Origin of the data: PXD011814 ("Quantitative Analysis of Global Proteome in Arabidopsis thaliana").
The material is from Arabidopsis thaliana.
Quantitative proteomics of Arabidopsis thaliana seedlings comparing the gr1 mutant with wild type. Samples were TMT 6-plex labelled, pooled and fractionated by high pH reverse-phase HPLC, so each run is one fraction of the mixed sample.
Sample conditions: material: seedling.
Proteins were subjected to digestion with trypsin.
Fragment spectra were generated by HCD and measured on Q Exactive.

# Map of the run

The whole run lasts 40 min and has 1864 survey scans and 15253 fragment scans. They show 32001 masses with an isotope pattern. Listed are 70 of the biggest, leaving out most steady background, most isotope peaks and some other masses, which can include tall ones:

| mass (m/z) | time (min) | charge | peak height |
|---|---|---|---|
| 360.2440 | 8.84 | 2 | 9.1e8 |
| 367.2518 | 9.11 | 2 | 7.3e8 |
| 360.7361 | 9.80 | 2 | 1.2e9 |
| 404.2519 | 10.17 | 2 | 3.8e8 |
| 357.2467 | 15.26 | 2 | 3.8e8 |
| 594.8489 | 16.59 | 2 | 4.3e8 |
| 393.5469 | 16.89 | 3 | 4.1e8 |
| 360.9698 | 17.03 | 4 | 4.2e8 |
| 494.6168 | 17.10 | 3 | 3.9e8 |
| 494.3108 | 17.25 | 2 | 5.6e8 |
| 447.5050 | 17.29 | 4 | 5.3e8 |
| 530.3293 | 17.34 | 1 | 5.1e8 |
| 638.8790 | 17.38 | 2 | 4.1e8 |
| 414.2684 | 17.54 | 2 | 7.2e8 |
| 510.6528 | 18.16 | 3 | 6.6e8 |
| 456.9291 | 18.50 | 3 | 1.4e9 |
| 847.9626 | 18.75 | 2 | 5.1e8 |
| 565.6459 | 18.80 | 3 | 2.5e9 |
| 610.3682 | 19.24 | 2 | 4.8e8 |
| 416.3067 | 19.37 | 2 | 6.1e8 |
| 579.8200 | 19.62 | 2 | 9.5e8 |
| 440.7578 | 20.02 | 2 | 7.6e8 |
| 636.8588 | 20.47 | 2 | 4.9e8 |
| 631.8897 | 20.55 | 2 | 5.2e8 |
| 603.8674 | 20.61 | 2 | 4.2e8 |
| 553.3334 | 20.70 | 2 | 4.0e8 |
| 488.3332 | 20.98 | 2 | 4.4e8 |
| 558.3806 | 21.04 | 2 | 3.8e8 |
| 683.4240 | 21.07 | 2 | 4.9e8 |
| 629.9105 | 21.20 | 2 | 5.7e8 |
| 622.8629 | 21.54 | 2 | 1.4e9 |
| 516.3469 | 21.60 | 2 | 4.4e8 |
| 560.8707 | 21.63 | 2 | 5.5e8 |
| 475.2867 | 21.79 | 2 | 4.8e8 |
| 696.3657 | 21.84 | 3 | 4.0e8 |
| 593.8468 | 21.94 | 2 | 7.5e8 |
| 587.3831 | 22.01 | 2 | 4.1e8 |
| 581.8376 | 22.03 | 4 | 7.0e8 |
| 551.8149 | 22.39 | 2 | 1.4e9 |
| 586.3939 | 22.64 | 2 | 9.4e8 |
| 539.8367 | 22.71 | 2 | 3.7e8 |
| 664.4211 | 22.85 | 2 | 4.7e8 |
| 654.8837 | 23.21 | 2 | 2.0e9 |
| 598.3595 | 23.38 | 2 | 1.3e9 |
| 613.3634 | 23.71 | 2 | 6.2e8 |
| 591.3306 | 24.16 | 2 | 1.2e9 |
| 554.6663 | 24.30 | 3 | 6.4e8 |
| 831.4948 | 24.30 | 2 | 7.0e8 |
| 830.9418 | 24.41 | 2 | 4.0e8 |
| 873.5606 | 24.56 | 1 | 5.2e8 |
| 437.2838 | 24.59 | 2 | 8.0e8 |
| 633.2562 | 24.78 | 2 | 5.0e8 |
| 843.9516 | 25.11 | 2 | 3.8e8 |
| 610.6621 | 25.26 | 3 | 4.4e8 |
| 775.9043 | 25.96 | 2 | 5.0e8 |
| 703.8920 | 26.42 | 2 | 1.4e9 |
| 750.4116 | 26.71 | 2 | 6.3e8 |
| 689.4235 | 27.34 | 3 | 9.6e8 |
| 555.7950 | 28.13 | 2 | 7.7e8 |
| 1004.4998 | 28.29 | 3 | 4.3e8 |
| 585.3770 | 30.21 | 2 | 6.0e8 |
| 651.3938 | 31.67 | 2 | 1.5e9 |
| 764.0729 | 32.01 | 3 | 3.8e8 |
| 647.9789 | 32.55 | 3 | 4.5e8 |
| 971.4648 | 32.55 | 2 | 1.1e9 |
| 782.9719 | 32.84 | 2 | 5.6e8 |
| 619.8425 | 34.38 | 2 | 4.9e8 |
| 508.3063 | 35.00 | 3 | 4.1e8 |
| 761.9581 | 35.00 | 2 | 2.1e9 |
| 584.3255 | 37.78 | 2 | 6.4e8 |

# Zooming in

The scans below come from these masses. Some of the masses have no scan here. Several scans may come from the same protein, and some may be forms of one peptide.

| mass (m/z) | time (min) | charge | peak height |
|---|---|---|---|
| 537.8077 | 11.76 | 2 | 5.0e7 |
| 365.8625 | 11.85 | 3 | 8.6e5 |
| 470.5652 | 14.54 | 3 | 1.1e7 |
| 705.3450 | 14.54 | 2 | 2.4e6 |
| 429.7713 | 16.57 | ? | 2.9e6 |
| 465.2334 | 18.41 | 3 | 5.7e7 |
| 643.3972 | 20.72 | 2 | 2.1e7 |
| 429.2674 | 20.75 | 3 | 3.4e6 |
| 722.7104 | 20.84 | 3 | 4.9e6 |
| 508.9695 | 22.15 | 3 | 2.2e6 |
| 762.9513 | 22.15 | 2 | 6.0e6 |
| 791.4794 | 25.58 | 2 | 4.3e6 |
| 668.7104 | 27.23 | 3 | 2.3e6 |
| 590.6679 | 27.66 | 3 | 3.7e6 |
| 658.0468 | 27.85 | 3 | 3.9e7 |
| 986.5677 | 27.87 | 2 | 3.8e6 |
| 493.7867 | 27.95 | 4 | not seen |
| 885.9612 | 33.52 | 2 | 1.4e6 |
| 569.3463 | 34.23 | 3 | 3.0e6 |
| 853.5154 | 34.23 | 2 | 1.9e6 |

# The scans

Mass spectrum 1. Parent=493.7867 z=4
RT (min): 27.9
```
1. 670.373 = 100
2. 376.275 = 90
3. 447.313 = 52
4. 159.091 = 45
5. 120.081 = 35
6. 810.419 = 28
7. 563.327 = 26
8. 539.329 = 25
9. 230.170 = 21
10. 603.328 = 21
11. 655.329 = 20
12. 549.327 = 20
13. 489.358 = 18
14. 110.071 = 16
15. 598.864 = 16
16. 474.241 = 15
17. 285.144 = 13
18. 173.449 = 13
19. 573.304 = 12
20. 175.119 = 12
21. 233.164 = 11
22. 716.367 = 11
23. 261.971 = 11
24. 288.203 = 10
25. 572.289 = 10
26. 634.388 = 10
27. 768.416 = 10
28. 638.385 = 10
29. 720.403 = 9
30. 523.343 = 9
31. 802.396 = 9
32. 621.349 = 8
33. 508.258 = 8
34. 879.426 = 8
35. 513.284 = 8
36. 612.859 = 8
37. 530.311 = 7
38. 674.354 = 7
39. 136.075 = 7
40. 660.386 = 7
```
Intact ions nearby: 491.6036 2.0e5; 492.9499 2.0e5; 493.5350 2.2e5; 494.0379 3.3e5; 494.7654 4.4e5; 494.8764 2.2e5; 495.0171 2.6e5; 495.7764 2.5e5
Ion assignments: W immonium = 159.091, cleaved tag = 230.170, y1 = 376.275, y2 = 447.313, b8^2+ = 563.327, b3 = 573.304, b9^2+ = 612.859, b10^2+ = 670.373, b4 = 674.354
Suggested sequence: [TMT6plex]-DLDTVRPVVDWAK[TMT6plex] - firm
Protein: Chloroplast stem-loop binding protein of 41 kDa a, chloroplastic (CSP41A, Q9LYA9)

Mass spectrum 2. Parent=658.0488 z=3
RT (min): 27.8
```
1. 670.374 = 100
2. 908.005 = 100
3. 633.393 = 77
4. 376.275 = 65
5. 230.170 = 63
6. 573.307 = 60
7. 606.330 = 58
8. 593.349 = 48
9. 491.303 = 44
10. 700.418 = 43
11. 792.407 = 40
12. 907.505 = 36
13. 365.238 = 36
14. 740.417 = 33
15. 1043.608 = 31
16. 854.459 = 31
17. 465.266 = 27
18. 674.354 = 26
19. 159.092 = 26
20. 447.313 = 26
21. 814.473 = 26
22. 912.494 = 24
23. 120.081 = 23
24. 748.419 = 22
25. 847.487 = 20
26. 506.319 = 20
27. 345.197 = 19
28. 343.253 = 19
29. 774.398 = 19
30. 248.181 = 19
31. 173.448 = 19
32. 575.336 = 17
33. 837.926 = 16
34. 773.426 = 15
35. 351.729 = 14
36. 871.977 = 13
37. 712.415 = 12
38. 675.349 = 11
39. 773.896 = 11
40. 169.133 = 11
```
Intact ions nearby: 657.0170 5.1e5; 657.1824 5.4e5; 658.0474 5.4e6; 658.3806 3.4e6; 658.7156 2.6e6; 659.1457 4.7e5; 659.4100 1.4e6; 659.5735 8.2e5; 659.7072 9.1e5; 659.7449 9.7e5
Same neutral mass as scan 1, at another charge and at about the same time. Recurring here: that scan's b3, b4, b10^2+, y1 and y2.
Ion assignments: W immonium = 159.092, cleaved tag = 230.170, b1 = 345.197, y1 = 376.275, y2 = 447.313, b6^2+ = 465.266, b3 = 573.307, y3 = 633.393, b10^2+ = 670.374, b4 = 674.354, y10^2+ = 700.418, y4 = 748.419, b5 = 773.426, y12^2+ = 814.473, y5 = 847.487, b6-NH3 = 912.494, y7 = 1043.608
Suggested sequence: [TMT6plex]-DLDTVRPVVDWAK[TMT6plex] - firm
Protein: Chloroplast stem-loop binding protein of 41 kDa a, chloroplastic (CSP41A, Q9LYA9)

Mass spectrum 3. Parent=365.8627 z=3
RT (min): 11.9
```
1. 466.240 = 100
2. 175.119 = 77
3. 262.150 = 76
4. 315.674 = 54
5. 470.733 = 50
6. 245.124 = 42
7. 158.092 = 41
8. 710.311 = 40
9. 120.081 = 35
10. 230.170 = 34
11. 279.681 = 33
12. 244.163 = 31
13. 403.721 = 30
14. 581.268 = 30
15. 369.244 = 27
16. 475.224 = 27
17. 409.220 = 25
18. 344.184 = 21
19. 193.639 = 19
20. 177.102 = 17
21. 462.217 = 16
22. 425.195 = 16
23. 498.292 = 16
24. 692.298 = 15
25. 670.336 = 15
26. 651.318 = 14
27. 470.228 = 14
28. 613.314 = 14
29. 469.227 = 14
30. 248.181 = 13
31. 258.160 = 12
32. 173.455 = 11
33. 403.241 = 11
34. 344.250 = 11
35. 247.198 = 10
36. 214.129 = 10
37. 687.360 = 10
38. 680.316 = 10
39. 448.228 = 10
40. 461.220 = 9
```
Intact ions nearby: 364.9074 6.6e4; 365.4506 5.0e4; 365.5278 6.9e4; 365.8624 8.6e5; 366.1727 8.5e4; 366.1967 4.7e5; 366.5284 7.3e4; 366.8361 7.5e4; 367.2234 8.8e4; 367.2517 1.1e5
Ion assignments: F immonium = 120.081, y1-NH3 = 158.092, y1 = 175.119, b1^2+ = 193.639, cleaved tag = 230.170, y2-NH3 = 245.124, b2^2+ = 258.160, y2 = 262.150, b3^2+ = 315.674, b4^2+ = 344.184, y3 = 409.220, y4-H2O = 448.228, y4 = 466.240, b2-NH3 = 498.292, y5 = 581.268, b3-NH3 = 613.314, b4-NH3 = 670.336, b4 = 687.360, y6-H2O = 692.298, y6 = 710.311
Suggested sequence: [TMT6plex]-REDGFSR - firm
Protein: RNA-binding protein CP29B, chloroplastic (CP29B, Q9ZUU4) (or a close relative)

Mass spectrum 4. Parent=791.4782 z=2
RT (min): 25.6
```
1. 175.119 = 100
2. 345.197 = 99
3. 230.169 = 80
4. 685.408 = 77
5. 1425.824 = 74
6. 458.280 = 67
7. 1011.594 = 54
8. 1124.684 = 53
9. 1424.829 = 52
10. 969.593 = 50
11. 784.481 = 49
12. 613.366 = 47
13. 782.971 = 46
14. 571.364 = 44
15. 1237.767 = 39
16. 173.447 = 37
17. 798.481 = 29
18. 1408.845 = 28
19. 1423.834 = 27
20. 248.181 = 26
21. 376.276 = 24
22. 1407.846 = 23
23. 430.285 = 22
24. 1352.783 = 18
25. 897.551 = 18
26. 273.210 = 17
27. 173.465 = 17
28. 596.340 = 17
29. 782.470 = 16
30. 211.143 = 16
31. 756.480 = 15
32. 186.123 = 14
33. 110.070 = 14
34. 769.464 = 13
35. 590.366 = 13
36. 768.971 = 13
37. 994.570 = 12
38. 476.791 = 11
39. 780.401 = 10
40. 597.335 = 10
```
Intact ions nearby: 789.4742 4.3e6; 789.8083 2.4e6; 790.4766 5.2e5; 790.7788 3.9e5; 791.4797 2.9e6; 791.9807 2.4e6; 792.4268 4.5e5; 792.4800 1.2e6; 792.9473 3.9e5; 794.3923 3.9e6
Ion assignments: H immonium = 110.070, cleaved tag = 230.169, b1 = 345.197, y1 = 376.276, a2 = 430.285, b2 = 458.280, b3 = 571.364, b4 = 685.408, precursor-H2O^2+ = 782.470, precursor-NH3^2+ = 782.971, y5 = 897.551, y6-NH3 = 994.570, y6 = 1011.594, y7 = 1124.684, y8 = 1237.767
Suggested sequence: [TMT6plex]-DILNRDLHK[TMT6plex] - tentative
Protein: hypothetical protein (AT9943_LOCUS20628, A0A7G2FDY2), if the peptide is right

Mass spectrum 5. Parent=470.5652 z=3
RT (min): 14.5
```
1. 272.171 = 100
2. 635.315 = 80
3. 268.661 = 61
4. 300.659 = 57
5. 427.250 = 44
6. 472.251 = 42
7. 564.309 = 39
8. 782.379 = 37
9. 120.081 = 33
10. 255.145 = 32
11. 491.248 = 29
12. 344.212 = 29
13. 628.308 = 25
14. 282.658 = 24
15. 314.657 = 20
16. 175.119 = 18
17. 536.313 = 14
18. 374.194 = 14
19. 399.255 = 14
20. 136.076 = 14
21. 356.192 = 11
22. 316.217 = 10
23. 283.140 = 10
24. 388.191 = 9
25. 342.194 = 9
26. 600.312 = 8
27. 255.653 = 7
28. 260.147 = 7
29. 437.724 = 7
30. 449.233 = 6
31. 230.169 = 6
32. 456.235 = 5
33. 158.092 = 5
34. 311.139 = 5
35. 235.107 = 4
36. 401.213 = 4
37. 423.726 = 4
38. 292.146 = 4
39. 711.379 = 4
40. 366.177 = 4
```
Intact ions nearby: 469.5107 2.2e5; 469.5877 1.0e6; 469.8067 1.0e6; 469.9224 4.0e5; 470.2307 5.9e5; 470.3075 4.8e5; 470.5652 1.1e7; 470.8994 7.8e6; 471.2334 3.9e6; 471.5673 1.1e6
Ion assignments: F immonium = 120.081, Y immonium = 136.076, y1-NH3 = 158.092, y1 = 175.119, cleaved tag = 230.169, internal YA = 235.107, y2-NH3 = 255.145, y2 = 272.171, internal FY = 311.139, b3^2+ = 314.657, a1 = 316.217, b1 = 344.212, b4^2+ = 388.191, y3 = 401.213, b2-CH4SO = 427.250, precursor-CH4SO^3+ = 449.233, y4 = 472.251, b2 = 491.248, b3-CH4SO = 564.309, a3 = 600.312, b3 = 628.308, y5 = 635.315, b4-CH4SO = 711.379, y6 = 782.379
Suggested sequence: [TMT6plex]-NM[Oxidation]HFYAEPR - firm
Protein: Chloroplast stem-loop binding protein of 41 kDa a, chloroplastic (CSP41A, Q9LYA9)

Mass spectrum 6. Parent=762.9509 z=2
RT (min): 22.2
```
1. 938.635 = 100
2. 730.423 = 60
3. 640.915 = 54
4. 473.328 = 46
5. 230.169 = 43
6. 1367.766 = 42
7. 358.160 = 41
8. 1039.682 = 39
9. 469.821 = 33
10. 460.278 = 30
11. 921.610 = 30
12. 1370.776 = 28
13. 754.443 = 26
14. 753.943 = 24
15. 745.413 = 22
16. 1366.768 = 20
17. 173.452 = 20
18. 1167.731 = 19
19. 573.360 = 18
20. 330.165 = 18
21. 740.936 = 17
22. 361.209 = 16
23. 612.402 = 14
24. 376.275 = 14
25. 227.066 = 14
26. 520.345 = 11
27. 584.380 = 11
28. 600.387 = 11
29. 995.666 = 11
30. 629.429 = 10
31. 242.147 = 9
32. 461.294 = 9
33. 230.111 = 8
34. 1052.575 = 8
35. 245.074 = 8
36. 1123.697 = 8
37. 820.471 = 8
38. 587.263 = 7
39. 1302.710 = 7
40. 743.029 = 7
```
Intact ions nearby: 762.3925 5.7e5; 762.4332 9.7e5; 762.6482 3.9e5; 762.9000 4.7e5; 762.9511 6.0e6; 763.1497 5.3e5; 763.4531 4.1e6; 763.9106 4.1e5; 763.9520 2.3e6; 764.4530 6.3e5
Ion assignments: b2-H2O = 227.066, internal QT = 230.111, cleaved tag = 230.169, b2 = 245.074, a3 = 330.165, b3 = 358.160, y1 = 376.275, y6^2+ = 469.821, y2 = 473.328, y7^2+ = 520.345, y8^2+ = 584.380, b5 = 587.263, y3-NH3 = 612.402, y3 = 629.429, y9^2+ = 640.915, precursor-H2O^2+ = 753.943, precursor-NH3^2+ = 754.443, y6-NH3 = 921.610, y6 = 938.635, y7 = 1039.682, b9 = 1052.575, y8 = 1167.731
Suggested sequence: [Acetyl]-SDLQTPLVRPK[TMT6plex] - firm
Protein: Delta(24)-sterol reductase (DIM, Q39085)

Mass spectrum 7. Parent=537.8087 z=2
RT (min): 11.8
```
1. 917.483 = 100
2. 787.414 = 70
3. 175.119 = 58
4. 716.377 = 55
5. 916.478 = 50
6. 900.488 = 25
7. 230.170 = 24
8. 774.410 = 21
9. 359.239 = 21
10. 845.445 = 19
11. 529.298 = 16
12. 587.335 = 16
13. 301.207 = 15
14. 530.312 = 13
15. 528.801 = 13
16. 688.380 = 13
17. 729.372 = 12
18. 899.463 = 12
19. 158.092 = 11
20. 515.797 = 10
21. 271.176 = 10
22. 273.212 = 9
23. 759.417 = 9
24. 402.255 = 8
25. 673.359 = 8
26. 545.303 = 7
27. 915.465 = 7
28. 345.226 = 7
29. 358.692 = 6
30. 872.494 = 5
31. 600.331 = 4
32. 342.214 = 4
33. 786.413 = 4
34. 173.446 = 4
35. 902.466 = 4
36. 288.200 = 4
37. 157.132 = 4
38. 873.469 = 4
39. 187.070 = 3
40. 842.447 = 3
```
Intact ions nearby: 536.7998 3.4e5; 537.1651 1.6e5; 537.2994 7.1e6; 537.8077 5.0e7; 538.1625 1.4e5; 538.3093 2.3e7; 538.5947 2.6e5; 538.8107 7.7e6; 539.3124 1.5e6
Ion assignments: y1-NH3 = 158.092, y1 = 175.119, internal GE = 187.070, cleaved tag = 230.170, y2-NH3 = 271.176, a1 = 273.212, y2 = 288.200, b1 = 301.207, y3-NH3 = 342.214, y3 = 359.239, b2 = 402.255, precursor-H2O^2+ = 528.801, precursor-NH3^2+ = 529.298, b3 = 530.312, y5 = 545.303, b4 = 587.335, y6 = 673.359, a5 = 688.380, b5 = 716.377, a6 = 759.417, y7 = 774.410, b6 = 787.414, b7 = 900.488
Suggested sequence: [TMT6plex]-ATQGEAIR - firm
Protein: Delta(24)-sterol reductase (DIM, Q39085)

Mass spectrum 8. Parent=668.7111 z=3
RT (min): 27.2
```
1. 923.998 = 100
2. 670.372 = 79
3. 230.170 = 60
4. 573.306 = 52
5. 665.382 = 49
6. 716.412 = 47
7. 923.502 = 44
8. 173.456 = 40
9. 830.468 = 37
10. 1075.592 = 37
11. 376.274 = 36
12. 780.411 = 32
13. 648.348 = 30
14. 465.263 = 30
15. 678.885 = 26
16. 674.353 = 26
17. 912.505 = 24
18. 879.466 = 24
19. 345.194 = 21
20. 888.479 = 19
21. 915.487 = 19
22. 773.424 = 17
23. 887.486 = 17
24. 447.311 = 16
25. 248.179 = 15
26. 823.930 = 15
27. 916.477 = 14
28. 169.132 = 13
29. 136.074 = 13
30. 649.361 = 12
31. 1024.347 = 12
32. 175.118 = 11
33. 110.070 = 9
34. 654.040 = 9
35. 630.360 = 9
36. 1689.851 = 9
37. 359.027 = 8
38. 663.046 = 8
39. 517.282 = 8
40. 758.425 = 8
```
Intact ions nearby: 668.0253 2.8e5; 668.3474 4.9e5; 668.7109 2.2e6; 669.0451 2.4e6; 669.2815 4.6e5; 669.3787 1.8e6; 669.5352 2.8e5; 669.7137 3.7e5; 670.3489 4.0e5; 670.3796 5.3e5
Relative to scan 2, the neutral mass is about 31.99 Da heavier. The peaks in common include that scan's b1, b3, b4, b5, b6^2+, b10^2+, y1 and y2. Shifted by that mass, divided by the ion's charge: that scan's y3 to 665.382, y4 to 780.411, y5 to 879.466, y7 to 1075.592, y10^2+ to 716.412.
Ion assignments: cleaved tag = 230.170, b1 = 345.194, y1 = 376.274, y2 = 447.311, b6^2+ = 465.263, b3 = 573.306, y3-NH3 = 648.348, y3 = 665.382, b10^2+ = 670.372, b4 = 674.353, y10^2+ = 716.412, b5 = 773.424, y4 = 780.411, y12^2+ = 830.468, y5 = 879.466, b6-NH3 = 912.505, y7 = 1075.592
Suggested sequence: [TMT6plex]-DLDTVRPVVDW[Dioxidation]AK[TMT6plex] - good
Protein: Chloroplast stem-loop binding protein of 41 kDa a, chloroplastic (CSP41A, Q9LYA9)

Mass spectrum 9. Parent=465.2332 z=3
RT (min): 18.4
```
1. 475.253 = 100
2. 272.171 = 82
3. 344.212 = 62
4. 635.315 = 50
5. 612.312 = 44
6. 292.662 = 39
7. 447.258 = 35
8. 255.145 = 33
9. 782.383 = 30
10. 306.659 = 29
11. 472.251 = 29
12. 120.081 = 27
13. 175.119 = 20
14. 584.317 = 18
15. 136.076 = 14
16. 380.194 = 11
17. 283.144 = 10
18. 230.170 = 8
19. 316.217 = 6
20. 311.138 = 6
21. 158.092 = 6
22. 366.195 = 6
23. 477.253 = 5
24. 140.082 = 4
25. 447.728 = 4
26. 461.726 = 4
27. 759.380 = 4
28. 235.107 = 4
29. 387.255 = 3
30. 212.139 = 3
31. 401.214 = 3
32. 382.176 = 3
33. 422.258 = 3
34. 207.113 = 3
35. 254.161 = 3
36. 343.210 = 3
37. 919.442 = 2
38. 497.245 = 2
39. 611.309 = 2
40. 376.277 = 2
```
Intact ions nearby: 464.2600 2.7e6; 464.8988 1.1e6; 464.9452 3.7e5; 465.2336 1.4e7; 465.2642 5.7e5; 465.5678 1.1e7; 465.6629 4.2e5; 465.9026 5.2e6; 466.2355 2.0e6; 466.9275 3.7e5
Compared with scan 5, the neutral mass is about 16.00 Da lighter. Shared peaks include scan 5's b1, y1, y2, y3, y4, y5 and y6. Moved by the same mass, divided by the ion's charge: scan 5's b2 to 475.253, b3 to 612.312, b3^2+ to 306.659, b4^2+ to 380.194.
Ion assignments: F immonium = 120.081, Y immonium = 136.076, y1-NH3 = 158.092, y1 = 175.119, internal YA-CO = 207.113, cleaved tag = 230.170, internal YA = 235.107, y2-H2O = 254.161, y2-NH3 = 255.145, y2 = 272.171, internal FY-CO = 283.144, b3^2+ = 306.659, internal FY = 311.138, a1 = 316.217, b1 = 344.212, b4^2+ = 380.194, internal FYA = 382.176, y3 = 401.214, a2 = 447.258, b5^2+ = 461.726, y4 = 472.251, b2 = 475.253, b6^2+ = 497.245, a3 = 584.317, b3 = 612.312, y5 = 635.315, b4 = 759.380, y6 = 782.383, y7 = 919.442
Suggested sequence: [TMT6plex]-NMHFYAEPR - firm
Protein: Chloroplast stem-loop binding protein of 41 kDa a, chloroplastic (CSP41A, Q9LYA9)

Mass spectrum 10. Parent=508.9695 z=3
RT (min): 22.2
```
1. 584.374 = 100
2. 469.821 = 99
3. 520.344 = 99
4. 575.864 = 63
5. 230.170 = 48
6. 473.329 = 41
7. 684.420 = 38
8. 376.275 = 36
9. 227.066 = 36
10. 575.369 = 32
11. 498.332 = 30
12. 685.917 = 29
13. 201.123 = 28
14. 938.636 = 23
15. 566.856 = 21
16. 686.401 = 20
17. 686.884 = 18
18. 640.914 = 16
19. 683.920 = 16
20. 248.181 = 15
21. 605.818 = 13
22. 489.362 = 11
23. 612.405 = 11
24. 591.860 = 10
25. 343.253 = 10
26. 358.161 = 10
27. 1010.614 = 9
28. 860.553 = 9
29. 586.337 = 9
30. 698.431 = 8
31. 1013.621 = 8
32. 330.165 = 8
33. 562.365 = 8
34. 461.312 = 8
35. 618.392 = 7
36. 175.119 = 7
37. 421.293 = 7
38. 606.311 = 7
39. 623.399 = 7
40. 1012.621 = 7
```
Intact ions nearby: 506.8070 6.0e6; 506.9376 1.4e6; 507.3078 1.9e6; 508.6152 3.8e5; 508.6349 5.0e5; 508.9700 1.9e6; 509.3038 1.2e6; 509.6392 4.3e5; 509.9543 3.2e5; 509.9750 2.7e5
Same neutral mass as scan 6, at another charge and at about the same time. Shared peaks include that scan's b3, y1, y2, y6, y6^2+, y7^2+, y8^2+ and y9^2+.
Ion assignments: b2-H2O = 227.066, cleaved tag = 230.170, a3 = 330.165, b3 = 358.161, y1 = 376.275, y5^2+ = 421.293, y6-NH3^2+ = 461.312, y6^2+ = 469.821, y2 = 473.329, y7^2+ = 520.344, y8-H2O^2+ = 575.369, y8-NH3^2+ = 575.864, y8^2+ = 584.374, y3-NH3 = 612.405, y9^2+ = 640.914, y10^2+ = 698.431, y6 = 938.636
Suggested sequence: [Acetyl]-SDLQTPLVRPK[TMT6plex] - firm
Protein: Delta(24)-sterol reductase (DIM, Q39085)

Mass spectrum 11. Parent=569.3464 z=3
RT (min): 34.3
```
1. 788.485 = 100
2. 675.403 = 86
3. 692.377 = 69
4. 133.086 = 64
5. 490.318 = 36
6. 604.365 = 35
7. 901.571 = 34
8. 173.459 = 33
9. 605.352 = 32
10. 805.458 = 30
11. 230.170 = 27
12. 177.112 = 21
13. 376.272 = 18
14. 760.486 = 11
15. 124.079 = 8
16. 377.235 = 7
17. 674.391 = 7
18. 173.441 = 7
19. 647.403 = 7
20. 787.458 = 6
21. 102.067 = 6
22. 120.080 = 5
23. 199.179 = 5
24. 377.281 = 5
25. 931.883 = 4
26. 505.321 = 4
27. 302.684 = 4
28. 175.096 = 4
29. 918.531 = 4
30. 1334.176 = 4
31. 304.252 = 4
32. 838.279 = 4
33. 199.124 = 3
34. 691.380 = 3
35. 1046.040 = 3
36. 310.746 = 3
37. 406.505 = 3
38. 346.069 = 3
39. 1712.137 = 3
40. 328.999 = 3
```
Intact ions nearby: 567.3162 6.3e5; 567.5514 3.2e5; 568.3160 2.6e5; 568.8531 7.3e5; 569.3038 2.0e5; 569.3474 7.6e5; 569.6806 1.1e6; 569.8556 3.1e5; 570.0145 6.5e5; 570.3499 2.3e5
Ion assignments: F immonium = 120.080, cleaved tag = 230.170, y1 = 376.272, b1 = 377.235, b2 = 490.318, b3 = 604.365, y3 = 605.352, a4 = 647.403, b4 = 675.403, y4 = 692.377, a5 = 760.486, y5-H2O = 787.458, b5 = 788.485, y5 = 805.458, b6 = 901.571, y6 = 918.531
Suggested sequence: [TMT6plex]-FLNALILSDNK[TMT6plex] - firm
Protein: Probable inactive receptor kinase At1g27190 (At1g27190, O04567)

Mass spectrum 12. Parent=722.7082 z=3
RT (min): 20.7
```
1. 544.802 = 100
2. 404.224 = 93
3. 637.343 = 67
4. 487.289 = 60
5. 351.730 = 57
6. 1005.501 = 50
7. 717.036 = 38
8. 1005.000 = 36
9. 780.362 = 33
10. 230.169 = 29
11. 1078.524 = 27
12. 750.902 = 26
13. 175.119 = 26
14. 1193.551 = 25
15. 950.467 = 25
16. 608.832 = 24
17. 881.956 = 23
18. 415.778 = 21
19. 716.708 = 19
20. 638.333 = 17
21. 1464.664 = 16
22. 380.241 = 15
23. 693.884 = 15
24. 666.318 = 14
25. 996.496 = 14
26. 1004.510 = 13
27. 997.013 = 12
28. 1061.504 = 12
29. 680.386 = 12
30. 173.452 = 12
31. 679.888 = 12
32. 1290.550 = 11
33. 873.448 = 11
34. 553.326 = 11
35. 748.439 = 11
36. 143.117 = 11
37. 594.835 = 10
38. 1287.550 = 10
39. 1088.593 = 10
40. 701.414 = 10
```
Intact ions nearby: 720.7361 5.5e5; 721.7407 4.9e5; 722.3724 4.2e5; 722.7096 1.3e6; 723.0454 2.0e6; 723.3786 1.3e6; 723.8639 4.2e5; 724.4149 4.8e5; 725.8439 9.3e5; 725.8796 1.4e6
Ion assignments: y1 = 175.119, cleaved tag = 230.169, b2^2+ = 351.730, b3^2+ = 380.241, y4 = 404.224, b5^2+ = 487.289, b6^2+ = 544.802, b7^2+ = 608.832, b8^2+ = 637.343, y6 = 666.318, b9^2+ = 693.884, precursor-H2O^3+ = 716.708, precursor-NH3^3+ = 717.036, b10^2+ = 750.902, y7 = 780.362, b12^2+ = 881.956, y9 = 950.467, y10-NH3 = 1061.504, y10 = 1078.524, b6 = 1088.593, y11 = 1193.551, y14 = 1464.664
Suggested sequence: [TMT6plex]-K[TMT6plex]N[Deamidated]GVDDQGINFDTGAR - firm
Protein: Probable fructokinase-1 (At2g31390, Q9SID0)

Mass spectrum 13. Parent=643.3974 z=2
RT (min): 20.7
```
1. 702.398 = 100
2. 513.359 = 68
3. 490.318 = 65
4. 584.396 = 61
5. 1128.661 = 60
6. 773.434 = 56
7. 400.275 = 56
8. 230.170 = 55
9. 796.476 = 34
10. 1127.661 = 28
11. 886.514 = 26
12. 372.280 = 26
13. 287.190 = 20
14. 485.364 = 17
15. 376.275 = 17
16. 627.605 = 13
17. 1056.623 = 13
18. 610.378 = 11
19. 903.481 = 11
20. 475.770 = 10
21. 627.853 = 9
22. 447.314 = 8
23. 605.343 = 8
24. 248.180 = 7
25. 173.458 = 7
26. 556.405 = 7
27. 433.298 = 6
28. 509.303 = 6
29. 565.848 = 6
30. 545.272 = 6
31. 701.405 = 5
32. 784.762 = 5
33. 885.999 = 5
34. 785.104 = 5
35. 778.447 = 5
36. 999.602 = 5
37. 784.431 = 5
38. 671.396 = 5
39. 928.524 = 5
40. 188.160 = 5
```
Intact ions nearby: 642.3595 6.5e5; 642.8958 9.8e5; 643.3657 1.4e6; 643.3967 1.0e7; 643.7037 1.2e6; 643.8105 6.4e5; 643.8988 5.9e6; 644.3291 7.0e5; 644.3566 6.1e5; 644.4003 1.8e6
Ion assignments: cleaved tag = 230.170, b1 = 287.190, a2 = 372.280, y1 = 376.275, b2 = 400.275, a3 = 485.364, y2 = 490.318, b3 = 513.359, y5 = 773.434, b6 = 796.476, y6 = 886.514, y7 = 999.602
Suggested sequence: [TMT6plex]-GLLGPENK[TMT6plex] - good
Protein: LRR receptor-like serine/threonine-protein kinase EFR (EFR, C0LGT6)

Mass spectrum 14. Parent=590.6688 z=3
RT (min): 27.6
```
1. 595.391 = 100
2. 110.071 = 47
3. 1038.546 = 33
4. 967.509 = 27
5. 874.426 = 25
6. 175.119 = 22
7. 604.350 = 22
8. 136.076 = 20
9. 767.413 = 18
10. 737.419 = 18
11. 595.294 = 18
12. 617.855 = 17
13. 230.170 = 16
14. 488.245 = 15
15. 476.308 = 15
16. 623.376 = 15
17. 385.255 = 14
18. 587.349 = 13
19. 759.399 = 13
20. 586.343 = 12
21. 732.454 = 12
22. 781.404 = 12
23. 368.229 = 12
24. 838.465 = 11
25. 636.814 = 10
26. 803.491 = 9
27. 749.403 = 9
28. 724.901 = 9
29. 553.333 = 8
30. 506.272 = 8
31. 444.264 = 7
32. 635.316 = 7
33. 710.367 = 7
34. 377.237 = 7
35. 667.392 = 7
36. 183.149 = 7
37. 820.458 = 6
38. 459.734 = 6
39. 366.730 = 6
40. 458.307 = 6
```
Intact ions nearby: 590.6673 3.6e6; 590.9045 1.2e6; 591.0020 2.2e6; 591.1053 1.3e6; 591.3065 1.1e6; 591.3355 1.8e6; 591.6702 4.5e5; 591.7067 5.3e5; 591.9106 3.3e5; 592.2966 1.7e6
Ion assignments: H immonium = 110.071, y1 = 175.119, cleaved tag = 230.170, y6^2+ = 366.730, y3-NH3 = 368.229, b1 = 377.237, y3 = 385.255, b2 = 476.308, y5 = 595.391, b3 = 623.376, y6 = 732.454, b4 = 737.419, y7 = 803.491, b5-H2O = 820.458, b5 = 838.465, b6 = 967.509, b7 = 1038.546
Suggested sequence: [TMT6plex]-FVFNTEAHPLPIR - firm
Protein: Mannosyl-oligosaccharide 1,2-alpha-mannosidase MNS3 (MNS3, Q93Y37)

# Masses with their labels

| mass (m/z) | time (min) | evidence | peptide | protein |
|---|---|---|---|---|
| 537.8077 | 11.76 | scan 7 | [TMT6plex]-ATQGEAIR | DIM |
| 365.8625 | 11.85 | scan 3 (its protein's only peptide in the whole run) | [TMT6plex]-REDGFSR | CP29B (or a close relative) (rests on one peptide) |
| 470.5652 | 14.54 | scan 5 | [TMT6plex]-NM[Oxidation]HFYAEPR | CSP41A |
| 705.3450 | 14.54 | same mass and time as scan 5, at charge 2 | [TMT6plex]-NM[Oxidation]HFYAEPR | CSP41A |
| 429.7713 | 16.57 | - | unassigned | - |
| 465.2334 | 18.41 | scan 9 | [TMT6plex]-NMHFYAEPR | CSP41A |
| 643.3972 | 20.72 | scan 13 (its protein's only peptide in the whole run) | [TMT6plex]-GLLGPENK[TMT6plex] | EFR (rests on one peptide) |
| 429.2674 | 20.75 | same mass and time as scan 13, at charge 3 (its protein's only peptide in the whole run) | [TMT6plex]-GLLGPENK[TMT6plex] | EFR (rests on one peptide) |
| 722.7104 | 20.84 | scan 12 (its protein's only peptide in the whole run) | [TMT6plex]-K[TMT6plex]N[Deamidated]GVDDQGINFDTGAR | At2g31390 (rests on one peptide) |
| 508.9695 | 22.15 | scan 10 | [Acetyl]-SDLQTPLVRPK[TMT6plex] | DIM |
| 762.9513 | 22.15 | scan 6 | [Acetyl]-SDLQTPLVRPK[TMT6plex] | DIM |
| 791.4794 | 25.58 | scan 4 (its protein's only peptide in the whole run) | [TMT6plex]-DILNRDLHK[TMT6plex] (uncertain) | hypothetical protein (A0A7G2FDY2), if the peptide is right (rests on one peptide) |
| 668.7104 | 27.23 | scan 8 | [TMT6plex]-DLDTVRPVVDW[Dioxidation]AK[TMT6plex] | CSP41A |
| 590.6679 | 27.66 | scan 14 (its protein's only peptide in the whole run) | [TMT6plex]-FVFNTEAHPLPIR | MNS3 (rests on one peptide) |
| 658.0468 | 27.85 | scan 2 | [TMT6plex]-DLDTVRPVVDWAK[TMT6plex] | CSP41A |
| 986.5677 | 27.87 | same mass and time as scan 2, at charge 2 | [TMT6plex]-DLDTVRPVVDWAK[TMT6plex] | CSP41A |
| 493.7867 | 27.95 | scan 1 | [TMT6plex]-DLDTVRPVVDWAK[TMT6plex] | CSP41A |
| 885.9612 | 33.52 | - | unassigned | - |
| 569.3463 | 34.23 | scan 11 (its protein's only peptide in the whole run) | [TMT6plex]-FLNALILSDNK[TMT6plex] | At1g27190 (rests on one peptide) |
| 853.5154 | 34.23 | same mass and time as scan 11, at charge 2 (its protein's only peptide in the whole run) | [TMT6plex]-FLNALILSDNK[TMT6plex] | At1g27190 (rests on one peptide) |

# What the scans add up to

- Scans 1, 2, 5, 8 and 9: 2 peptides of Chloroplast stem-loop binding protein of 41 kDa a, chloroplastic (CSP41A, Q9LYA9). These scans cover residues 168-180 and 345-353 of its 406 residues.
- Scans 6, 7 and 10: 2 peptides of Delta(24)-sterol reductase (DIM, Q39085). These scans cover residues 2-12 and 376-383 of its 561 residues.